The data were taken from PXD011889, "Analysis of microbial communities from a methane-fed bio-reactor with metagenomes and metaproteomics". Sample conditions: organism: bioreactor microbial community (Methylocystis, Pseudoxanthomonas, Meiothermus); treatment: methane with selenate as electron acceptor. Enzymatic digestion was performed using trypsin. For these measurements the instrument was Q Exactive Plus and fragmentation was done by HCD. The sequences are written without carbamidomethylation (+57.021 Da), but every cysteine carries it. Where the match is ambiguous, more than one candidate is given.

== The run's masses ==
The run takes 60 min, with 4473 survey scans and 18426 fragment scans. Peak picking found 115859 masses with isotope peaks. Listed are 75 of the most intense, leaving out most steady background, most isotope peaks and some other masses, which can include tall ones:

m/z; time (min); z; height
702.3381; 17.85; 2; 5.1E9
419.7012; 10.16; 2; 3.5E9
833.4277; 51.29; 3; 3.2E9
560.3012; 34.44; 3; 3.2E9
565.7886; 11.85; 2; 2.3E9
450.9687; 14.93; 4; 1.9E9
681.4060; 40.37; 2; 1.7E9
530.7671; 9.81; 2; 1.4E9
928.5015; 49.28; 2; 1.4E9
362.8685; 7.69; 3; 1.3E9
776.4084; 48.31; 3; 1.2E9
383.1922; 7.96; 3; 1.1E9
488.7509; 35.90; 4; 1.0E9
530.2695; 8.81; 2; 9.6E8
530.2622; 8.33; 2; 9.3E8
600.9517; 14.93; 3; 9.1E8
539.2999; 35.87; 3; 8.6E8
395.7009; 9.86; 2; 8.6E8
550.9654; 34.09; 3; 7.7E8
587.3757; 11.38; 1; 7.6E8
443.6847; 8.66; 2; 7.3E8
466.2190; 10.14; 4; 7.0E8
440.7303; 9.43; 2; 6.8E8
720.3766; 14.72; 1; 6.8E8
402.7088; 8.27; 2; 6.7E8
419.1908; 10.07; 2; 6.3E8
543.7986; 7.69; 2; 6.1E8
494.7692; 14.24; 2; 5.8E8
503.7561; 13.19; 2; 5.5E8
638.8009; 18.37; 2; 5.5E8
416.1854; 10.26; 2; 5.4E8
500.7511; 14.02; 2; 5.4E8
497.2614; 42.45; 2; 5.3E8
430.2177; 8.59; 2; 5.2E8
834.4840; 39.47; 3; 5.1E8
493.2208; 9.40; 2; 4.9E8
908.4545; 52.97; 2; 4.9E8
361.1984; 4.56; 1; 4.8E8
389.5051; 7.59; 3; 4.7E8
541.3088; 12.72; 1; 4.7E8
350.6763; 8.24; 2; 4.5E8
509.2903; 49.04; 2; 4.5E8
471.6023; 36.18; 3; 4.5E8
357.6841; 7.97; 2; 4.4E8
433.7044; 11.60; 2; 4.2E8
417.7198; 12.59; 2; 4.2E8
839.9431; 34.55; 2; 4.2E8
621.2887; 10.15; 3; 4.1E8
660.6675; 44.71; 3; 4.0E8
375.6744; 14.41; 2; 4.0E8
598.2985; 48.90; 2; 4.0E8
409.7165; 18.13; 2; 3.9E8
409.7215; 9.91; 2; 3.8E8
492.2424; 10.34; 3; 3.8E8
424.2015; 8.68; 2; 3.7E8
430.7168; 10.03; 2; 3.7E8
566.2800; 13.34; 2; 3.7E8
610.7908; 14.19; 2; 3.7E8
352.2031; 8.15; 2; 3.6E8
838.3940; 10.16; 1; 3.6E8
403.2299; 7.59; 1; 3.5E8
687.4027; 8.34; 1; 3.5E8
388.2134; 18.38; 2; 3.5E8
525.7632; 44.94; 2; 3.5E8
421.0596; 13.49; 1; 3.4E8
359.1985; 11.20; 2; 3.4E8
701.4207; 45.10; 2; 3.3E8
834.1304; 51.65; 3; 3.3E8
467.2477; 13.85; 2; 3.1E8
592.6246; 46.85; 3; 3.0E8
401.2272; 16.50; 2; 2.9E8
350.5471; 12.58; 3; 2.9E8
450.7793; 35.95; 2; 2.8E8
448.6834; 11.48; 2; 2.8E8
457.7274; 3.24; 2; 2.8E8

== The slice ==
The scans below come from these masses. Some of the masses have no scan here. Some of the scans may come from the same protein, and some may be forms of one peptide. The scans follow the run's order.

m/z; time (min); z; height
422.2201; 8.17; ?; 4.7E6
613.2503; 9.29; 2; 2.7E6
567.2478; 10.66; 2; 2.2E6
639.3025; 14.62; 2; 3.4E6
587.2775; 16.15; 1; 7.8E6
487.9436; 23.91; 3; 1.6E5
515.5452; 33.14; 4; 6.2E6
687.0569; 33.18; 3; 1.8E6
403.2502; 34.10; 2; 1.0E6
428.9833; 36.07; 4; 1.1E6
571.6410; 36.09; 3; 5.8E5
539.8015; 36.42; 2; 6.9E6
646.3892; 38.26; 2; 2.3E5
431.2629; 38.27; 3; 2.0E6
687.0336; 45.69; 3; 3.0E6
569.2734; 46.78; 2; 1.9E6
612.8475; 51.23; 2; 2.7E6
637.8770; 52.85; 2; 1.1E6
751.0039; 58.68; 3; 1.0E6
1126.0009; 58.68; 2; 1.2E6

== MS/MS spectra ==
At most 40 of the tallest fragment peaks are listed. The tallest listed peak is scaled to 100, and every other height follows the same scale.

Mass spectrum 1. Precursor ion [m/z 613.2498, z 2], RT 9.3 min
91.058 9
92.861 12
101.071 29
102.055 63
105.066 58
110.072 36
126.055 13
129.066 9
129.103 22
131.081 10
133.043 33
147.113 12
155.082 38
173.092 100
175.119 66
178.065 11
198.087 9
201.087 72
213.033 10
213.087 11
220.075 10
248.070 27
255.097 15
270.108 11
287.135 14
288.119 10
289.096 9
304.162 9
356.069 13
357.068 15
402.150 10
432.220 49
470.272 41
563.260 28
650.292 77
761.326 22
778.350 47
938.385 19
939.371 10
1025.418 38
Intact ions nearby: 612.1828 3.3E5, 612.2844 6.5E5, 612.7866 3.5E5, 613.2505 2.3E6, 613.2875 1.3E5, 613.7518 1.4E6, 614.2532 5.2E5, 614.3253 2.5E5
Proposed peptide: AESCQSMGAER [99%]
From: Formate dehydrogenase subunit gamma (EHO51_01445, A0A3G8M0S5, Methylocystis rosea)
Fragment assignments: 173.092 = a2, 650.292 = y6, 201.087 = b2, 175.119 = y1, 102.055 = immonium E, 432.220 = y4, 778.350 = y7, 1025.418 = y9, 133.043 = immonium C(cam), 101.071 = immonium Q, 563.260 = y5, 248.070 = internal SC, 761.326 = y7-NH3, 938.385 = y8, 287.135 = y2-NH3, 270.108 = b3-H2O, 220.075 = internal SC-CO, 288.119 = b3, 129.066 = internal GA, 289.096 = internal CQ, 304.162 = y2

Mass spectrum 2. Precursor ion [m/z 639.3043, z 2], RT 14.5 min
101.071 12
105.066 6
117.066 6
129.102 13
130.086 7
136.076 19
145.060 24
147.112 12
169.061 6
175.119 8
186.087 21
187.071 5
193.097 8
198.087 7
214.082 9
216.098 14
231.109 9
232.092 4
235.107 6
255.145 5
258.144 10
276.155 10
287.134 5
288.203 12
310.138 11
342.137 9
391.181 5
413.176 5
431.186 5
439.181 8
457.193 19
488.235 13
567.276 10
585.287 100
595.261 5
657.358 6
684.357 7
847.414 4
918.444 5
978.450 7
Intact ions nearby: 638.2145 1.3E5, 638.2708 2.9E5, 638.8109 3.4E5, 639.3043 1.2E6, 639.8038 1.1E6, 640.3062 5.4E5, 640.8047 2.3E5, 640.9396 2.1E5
Proposed peptide: SGSQAYVPPDEK [99%]
From: Peptidase S41 (ctpA, A0A9W6LQM3, Methylocystis echinoides)
Fragment assignments: 585.287 = y5, 145.060 = b2, 136.076 = immonium Y, 216.098 = internal SQ, 488.235 = y4, 129.102 = y1-H2O, 101.071 = immonium Q, 147.112 = y1, 310.138 = internal PPD, 567.276 = y10++, 258.144 = y2-H2O, 276.155 = y2, 342.137 = b4-H2O, 214.082 = b3-H2O, 439.181 = internal PPDE, 130.086 = y1-NH3, 198.087 = internal SQ-H2O, 684.357 = y6, 117.066 = a2, 235.107 = internal AY, 413.176 = b5-H2O, 431.186 = b5, 391.181 = y3, 287.134 = internal SQA, 232.092 = b3, 847.414 = y7

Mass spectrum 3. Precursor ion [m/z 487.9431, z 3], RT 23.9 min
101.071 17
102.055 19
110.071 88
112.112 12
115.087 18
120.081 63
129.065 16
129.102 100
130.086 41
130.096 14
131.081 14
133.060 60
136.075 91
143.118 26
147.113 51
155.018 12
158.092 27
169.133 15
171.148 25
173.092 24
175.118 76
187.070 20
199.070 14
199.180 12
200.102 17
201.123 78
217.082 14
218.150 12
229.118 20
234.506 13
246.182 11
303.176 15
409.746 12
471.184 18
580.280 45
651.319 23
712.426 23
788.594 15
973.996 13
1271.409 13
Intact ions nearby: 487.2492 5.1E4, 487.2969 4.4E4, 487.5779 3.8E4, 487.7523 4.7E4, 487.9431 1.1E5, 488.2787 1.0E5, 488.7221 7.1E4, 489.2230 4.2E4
Proposed peptide: no reliable match

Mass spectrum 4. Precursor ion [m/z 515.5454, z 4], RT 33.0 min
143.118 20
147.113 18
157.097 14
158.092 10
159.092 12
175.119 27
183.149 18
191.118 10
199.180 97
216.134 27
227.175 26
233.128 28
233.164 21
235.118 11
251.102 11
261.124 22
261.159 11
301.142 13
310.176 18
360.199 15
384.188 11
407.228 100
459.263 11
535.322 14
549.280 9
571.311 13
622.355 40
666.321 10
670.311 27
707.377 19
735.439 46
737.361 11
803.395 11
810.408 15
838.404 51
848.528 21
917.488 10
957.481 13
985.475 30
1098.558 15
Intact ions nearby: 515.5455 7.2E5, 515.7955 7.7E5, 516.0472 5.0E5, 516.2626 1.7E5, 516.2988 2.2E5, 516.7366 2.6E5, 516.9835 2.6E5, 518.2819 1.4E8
Proposed peptide: LLTGERPEPAFLISKPYK [90%]
From: Response regulator (LMG27198_04010, A0A9W6GR09, Methylocystis echinoides)
Fragment assignments: 407.228 = y3, 199.180 = a2, 735.439 = y6, 622.355 = y5, 233.128 = internal PY-CO, 216.134 = internal SK, 227.175 = b2, 261.124 = internal PY, 233.164 = internal FL-CO, 848.528 = y7, 310.176 = y2, 147.113 = y1, 535.322 = y4, 261.159 = internal FL

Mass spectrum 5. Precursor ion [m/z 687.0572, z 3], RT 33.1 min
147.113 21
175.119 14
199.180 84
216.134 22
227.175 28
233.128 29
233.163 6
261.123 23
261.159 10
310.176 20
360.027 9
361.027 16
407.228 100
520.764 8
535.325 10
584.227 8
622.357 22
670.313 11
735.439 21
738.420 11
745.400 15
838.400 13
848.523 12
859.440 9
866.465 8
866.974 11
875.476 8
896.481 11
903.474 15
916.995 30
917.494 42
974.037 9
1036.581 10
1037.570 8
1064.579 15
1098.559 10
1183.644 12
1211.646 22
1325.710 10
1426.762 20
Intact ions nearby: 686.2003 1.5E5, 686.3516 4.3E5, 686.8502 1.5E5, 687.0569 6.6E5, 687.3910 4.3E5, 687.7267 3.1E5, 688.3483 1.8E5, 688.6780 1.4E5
The same neutral mass as scan 4, at another charge and at about the same time. Recurring here: that scan's b2, y1, y2, y3, y4, y5, y6 and y7.
Proposed peptide: LLTGERPEPAFLISKPYK [99%]
From: Response regulator (LMG27198_04010, A0A9W6GR09, Methylocystis echinoides)
Fragment assignments: 407.228 = y3, 199.180 = a2, 917.494 = y16++ isotope, 916.995 = y16++, 233.128 = internal PY-CO, 227.175 = b2, 261.123 = internal PY, 1211.646 = b11, 216.134 = internal SK, 622.357 = y5, 735.439 = y6, 147.113 = y1, 310.176 = y2, 1064.579 = b10, 848.523 = y7, 1183.644 = a11, 896.481 = b8, 535.325 = y4, 261.159 = internal FL, 1036.581 = a10, 233.163 = internal FL-CO

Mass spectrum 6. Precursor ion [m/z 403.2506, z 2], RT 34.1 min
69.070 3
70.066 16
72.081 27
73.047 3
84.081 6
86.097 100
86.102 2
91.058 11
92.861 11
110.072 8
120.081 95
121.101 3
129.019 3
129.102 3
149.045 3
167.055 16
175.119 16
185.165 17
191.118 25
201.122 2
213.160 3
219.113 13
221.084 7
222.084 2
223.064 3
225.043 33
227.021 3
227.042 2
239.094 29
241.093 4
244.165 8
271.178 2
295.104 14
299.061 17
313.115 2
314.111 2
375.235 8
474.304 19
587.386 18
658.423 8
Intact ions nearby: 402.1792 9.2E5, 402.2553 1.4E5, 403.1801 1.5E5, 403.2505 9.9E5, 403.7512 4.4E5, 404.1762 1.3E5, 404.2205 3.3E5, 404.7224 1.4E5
Proposed peptide: FAIVSIR [98%]
From: Peptidase S9 (ptrB, A0A9W6GWT4, Methylocystis echinoides)
Fragment assignments: 86.097 = immonium L/I, 120.081 = immonium F, 72.081 = immonium V, 191.118 = a2, 474.304 = y4, 587.386 = y5, 185.165 = internal IV-CO, 175.119 = y1, 219.113 = b2, 375.235 = y3, 658.423 = y6, 213.160 = internal IV, 271.178 = y2-NH3, 201.122 = internal SI

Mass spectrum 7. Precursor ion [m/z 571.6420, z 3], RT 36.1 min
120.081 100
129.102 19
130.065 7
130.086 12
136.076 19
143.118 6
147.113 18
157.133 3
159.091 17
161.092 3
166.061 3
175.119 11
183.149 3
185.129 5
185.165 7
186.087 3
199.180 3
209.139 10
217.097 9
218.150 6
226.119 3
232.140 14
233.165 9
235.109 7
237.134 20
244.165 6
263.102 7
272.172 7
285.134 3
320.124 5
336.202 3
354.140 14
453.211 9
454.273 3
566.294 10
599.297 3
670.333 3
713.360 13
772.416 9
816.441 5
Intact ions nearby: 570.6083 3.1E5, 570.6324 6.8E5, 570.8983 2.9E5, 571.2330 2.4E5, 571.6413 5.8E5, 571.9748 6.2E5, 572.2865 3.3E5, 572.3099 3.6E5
Proposed peptide: TDHVLFIASGAFHVAK [99%]
From: ATP-dependent protease ATPase subunit HslU (hslU, A0A9W6GT50, Methylocystis echinoides)
Fragment assignments: 120.081 = immonium F, 237.134 = internal HV, 129.102 = y1-H2O, 147.113 = y1, 354.140 = b3, 713.360 = b6, 130.086 = y1-NH3, 209.139 = internal HV-CO, 566.294 = b5, 453.211 = b4, 218.150 = y2, 816.441 = y8, 185.129 = internal IA, 454.273 = y4, 157.133 = internal IA-CO, 285.134 = internal FH

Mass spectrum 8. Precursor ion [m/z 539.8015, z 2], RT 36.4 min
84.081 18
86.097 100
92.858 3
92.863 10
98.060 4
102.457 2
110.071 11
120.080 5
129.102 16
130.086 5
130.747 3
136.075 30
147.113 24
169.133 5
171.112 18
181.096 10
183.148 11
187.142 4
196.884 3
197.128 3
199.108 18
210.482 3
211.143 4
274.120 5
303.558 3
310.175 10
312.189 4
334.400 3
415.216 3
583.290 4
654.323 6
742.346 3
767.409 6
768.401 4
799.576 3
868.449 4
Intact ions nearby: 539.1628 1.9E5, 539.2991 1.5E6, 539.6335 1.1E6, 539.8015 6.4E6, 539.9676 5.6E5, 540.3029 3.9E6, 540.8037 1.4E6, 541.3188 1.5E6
Proposed peptide: IPTLAAMAYK [99%]
From: Citrate synthase (gltA, A0A9W6GSQ0, Methylocystis echinoides)
Fragment assignments: 86.097 = immonium L/I, 136.075 = immonium Y, 147.113 = y1, 84.081 = immonium K-NH3, 171.112 = internal PT-CO, 199.108 = internal PT, 129.102 = y1-H2O, 183.148 = a2, 310.175 = y2, 181.096 = internal PT-H2O, 654.323 = y6, 767.409 = y7, 130.086 = y1-NH3, 274.120 = internal AAM, 868.449 = y8, 312.189 = b3, 211.143 = b2, 583.290 = y5

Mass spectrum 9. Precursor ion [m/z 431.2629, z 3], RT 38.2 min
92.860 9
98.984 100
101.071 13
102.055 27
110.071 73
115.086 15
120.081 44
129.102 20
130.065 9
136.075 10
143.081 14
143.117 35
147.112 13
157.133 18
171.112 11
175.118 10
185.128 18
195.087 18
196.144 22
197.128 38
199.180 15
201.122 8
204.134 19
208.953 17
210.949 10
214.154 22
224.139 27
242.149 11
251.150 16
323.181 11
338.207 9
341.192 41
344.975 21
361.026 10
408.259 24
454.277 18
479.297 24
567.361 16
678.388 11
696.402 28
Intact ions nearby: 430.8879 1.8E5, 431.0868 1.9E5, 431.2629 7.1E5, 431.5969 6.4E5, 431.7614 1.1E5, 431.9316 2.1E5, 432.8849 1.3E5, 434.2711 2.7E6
Proposed peptide: QLIAAVELLHGK [99%]
From: Peptidase S41 (ctpA, A0A9W6LQM3, Methylocystis echinoides)
Fragment assignments: 110.071 = immonium H, 341.192 = y3, 696.402 = y6, 224.139 = b2-H2O, 102.055 = immonium E, 479.297 = b5-H2O, 408.259 = b4-H2O, 214.154 = a2, 129.102 = y1-H2O, 204.134 = y2, 454.277 = y4, 567.361 = y5, 101.071 = a1, 147.112 = y1, 242.149 = b2, 323.181 = y3-H2O, 678.388 = y6-H2O, 338.207 = b3-NH3

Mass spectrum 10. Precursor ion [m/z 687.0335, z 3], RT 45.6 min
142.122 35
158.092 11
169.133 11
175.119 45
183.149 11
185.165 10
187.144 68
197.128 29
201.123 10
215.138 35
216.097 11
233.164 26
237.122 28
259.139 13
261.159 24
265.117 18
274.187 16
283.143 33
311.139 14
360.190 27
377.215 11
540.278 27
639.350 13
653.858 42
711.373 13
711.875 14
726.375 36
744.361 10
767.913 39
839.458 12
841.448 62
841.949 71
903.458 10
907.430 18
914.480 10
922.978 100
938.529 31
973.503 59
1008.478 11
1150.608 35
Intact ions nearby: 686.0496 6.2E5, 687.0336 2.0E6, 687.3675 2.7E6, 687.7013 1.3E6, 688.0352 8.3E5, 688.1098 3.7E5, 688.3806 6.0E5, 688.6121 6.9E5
Proposed peptide: ITYFLDRPDVLSVYTTR [99%]
From: Aminopeptidase N (pepN, A0A9W6LSY8, Methylocystis echinoides)
Fragment assignments: 922.978 = y15++, 841.949 = b14++, 187.144 = a2, 841.448 = y14++, 973.503 = y16++, 175.119 = y1, 653.858 = y11++, 767.913 = y13++, 726.375 = y6, 215.138 = b2, 1150.608 = y10, 283.143 = internal YF-CO, 938.529 = y8, 197.128 = b2-H2O, 237.122 = internal TY-CO, 540.278 = y4, 360.190 = b3-H2O, 233.164 = internal FL-CO, 261.159 = internal FL, 265.117 = internal TY, 711.875 = y12++ isotope, 311.139 = internal YF, 259.139 = y2-NH3, 639.350 = y5, 711.373 = y12++, 839.458 = y7, 377.215 = y3, 158.092 = y1-NH3, 201.123 = internal LS

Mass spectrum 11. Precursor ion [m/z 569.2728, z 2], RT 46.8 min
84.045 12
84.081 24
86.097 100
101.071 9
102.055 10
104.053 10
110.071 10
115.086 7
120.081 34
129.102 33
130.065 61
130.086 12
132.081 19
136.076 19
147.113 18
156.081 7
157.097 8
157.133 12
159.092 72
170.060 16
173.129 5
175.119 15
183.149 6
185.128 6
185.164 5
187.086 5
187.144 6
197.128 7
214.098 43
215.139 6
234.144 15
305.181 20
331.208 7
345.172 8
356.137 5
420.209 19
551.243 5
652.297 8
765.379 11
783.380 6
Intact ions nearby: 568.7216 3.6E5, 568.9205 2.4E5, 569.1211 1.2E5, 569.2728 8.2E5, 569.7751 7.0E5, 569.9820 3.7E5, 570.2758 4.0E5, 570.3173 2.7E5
Proposed peptide: WWLTMN[Deamidated]ASK [99%]
From: PRC-barrel domain-containing protein (LMG27198_19970, A0A9W6LRV2, Methylocystis echinoides)
Fragment assignments: 86.097 = immonium L/I, 159.092 = immonium W, 129.102 = y1-H2O, 84.081 = immonium K-NH3, 305.181 = y3, 420.209 = y4, 147.113 = y1, 234.144 = y2, 130.086 = y1-NH3, 765.379 = y7, 104.053 = immonium M, 652.297 = y6, 345.172 = a2, 197.128 = internal LT-H2O, 187.144 = internal LT-CO, 215.139 = internal LT, 551.243 = y5

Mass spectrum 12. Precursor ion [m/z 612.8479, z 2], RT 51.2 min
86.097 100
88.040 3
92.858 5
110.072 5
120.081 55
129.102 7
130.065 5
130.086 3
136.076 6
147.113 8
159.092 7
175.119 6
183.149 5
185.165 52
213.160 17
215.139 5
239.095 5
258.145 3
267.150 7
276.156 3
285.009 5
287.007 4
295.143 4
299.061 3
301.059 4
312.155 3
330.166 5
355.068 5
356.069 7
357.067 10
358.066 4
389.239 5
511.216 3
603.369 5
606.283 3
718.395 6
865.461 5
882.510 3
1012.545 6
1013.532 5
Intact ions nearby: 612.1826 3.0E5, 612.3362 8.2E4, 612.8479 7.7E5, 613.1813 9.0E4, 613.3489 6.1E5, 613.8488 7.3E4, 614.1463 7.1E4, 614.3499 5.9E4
Proposed peptide: IVFFDTLLEK [99%]
From: M48 family metallopeptidase (F7D13_03500, A0ABX6EGT1, Methylocystis rosea)
Fragment assignments: 86.097 = immonium L/I, 120.081 = immonium F, 185.165 = a2, 213.160 = b2, 147.113 = y1, 129.102 = y1-H2O, 267.150 = internal FF-CO, 1012.545 = y8, 718.395 = y6, 330.166 = internal DTL, 603.369 = y5, 389.239 = y3, 215.139 = internal TL, 865.461 = y7, 295.143 = internal FF, 312.155 = internal DTL-H2O, 130.086 = y1-NH3, 258.145 = y2-H2O, 511.216 = internal FFDT, 276.156 = y2, 88.040 = immonium D

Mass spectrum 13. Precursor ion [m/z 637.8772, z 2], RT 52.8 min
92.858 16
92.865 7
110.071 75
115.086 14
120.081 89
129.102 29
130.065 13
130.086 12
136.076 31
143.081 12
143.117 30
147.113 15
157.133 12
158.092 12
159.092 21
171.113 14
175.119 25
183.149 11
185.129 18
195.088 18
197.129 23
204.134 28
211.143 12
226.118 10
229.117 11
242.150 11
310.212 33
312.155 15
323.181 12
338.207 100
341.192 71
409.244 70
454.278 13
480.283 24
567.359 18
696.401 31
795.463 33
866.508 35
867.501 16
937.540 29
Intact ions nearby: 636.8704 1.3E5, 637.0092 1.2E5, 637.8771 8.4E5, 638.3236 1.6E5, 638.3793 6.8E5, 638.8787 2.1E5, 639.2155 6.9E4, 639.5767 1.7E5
Relative to scan 9, this peptide measures about 17.03 Da lighter. Recurring here: that scan's y1, y2, y3, y4, y5 and y6.
Proposed peptide: [Gln->pyro-Glu]-QLIAAVELLHGK [99%]
From: Peptidase S41 (ctpA, A0A9W6LQM3, Methylocystis echinoides)
Fragment assignments: 338.207 = b3, 110.071 = immonium H, 341.192 = y3, 409.244 = b4, 866.508 = y8, 310.212 = a3, 795.463 = y7, 696.401 = y6, 143.117 = internal AV-CO, 129.102 = y1-H2O, 937.540 = y9, 204.134 = y2, 480.283 = b5, 197.129 = a2, 185.129 = internal IA, 195.088 = internal HG, 567.359 = y5, 147.113 = y1, 115.086 = internal AA-CO, 171.113 = internal AV, 454.278 = y4, 157.133 = internal IA-CO, 143.081 = internal AA, 130.086 = y1-NH3, 323.181 = y3-H2O, 229.117 = internal VE, 242.150 = internal AAV

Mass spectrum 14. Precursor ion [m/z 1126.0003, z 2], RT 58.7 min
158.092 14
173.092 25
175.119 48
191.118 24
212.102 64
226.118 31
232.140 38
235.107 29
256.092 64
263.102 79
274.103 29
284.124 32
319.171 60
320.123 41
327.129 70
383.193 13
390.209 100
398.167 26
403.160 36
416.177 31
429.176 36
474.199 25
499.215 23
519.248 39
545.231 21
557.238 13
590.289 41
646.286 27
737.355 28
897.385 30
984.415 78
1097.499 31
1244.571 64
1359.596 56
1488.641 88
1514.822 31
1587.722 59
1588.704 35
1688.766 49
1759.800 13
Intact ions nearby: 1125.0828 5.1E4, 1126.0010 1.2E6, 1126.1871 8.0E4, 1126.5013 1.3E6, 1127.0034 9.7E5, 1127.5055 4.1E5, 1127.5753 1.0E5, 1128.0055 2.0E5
Proposed peptide: FDGTAATVEDFLSCFAEASGR [99%]
From: Aminopeptidase N (pepN, A0A9W6LSY8, Methylocystis echinoides)
Fragment assignments: 390.209 = y4, 1488.641 = y13, 263.102 = b2, 984.415 = y9, 256.092 = internal DGT-H2O, 1244.571 = y11, 319.171 = y3, 1587.722 = y14, 1359.596 = y12, 1688.766 = y15, 175.119 = y1, 320.123 = b3, 590.289 = y6, 519.248 = y5, 232.140 = y2, 403.160 = b4-H2O, 1097.499 = y10, 897.385 = y8, 235.107 = a2, 274.103 = internal DGT, 737.355 = y7, 646.286 = b7-H2O, 474.199 = b5-H2O, 173.092 = internal TA, 545.231 = b6-H2O, 158.092 = y1-NH3, 1759.800 = y16

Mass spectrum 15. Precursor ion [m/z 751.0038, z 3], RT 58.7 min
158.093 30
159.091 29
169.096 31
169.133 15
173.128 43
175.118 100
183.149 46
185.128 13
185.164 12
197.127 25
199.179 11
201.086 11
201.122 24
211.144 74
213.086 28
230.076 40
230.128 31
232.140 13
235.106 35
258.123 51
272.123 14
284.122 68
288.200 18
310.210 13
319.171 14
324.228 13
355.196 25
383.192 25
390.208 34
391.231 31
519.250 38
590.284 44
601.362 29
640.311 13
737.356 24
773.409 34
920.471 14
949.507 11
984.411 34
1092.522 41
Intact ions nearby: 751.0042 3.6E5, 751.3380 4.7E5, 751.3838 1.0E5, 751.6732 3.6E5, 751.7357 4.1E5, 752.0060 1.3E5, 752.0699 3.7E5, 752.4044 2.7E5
Same neutral mass as scan 14, at another charge and at about the same time. The peaks in common include that scan's y1, y2, y3, y4, y5, y6, y7 and y9.
Proposed peptide: FDGTAATVEDFLSCFAEASGR [90%]
From: Aminopeptidase N (pepN, A0A9W6LSY8, Methylocystis echinoides)
Fragment assignments: 175.118 = y1, 590.284 = y6, 519.250 = y5, 235.106 = a2, 390.208 = y4, 984.411 = y9, 158.093 = y1-NH3, 737.356 = y7, 319.171 = y3, 272.123 = internal AEA, 232.140 = y2

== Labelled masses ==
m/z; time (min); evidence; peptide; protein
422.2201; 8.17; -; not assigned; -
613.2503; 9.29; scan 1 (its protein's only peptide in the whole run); AESCQSMGAER; Formate dehydrogenase subunit gamma (A0A3G8M0S5) (rests on one peptide)
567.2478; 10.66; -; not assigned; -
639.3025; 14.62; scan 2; SGSQAYVPPDEK; ctpA
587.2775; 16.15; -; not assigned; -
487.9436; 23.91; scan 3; not assigned; -
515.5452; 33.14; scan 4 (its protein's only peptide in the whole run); LLTGERPEPAFLISKPYK; Response regulator (A0A9W6GR09) (rests on one peptide)
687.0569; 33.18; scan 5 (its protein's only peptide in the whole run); LLTGERPEPAFLISKPYK; Response regulator (A0A9W6GR09) (rests on one peptide)
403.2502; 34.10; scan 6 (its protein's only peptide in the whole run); FAIVSIR; ptrB (rests on one peptide)
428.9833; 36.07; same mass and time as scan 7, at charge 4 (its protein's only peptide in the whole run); TDHVLFIASGAFHVAK; hslU (rests on one peptide)
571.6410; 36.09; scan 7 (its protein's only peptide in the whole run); TDHVLFIASGAFHVAK; hslU (rests on one peptide)
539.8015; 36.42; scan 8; IPTLAAMAYK; gltA
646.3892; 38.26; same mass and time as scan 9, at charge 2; QLIAAVELLHGK; ctpA
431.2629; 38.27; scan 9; QLIAAVELLHGK; ctpA
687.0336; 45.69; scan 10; ITYFLDRPDVLSVYTTR; pepN
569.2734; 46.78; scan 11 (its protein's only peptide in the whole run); WWLTMN[Deamidated]ASK; PRC-barrel domain-containing protein (A0A9W6LRV2) (rests on one peptide)
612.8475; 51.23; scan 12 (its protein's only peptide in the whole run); IVFFDTLLEK; M48 family metallopeptidase (A0ABX6EGT1) (rests on one peptide)
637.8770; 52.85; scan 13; [Gln->pyro-Glu]-QLIAAVELLHGK; ctpA
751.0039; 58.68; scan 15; FDGTAATVEDFLSCFAEASGR; pepN
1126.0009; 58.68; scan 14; FDGTAATVEDFLSCFAEASGR; pepN

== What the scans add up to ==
- Scans 2, 9 and 13: 2 peptides of Peptidase S41 (ctpA, A0A9W6LQM3, Methylocystis echinoides). These scans cover residues 402-413 and 417-428 of its 453 residues.
- Scans 10, 14 and 15: 2 peptides of Aminopeptidase N (pepN, A0A9W6LSY8, Methylocystis echinoides). These scans cover residues 134-150 and 418-438 of its 883 residues.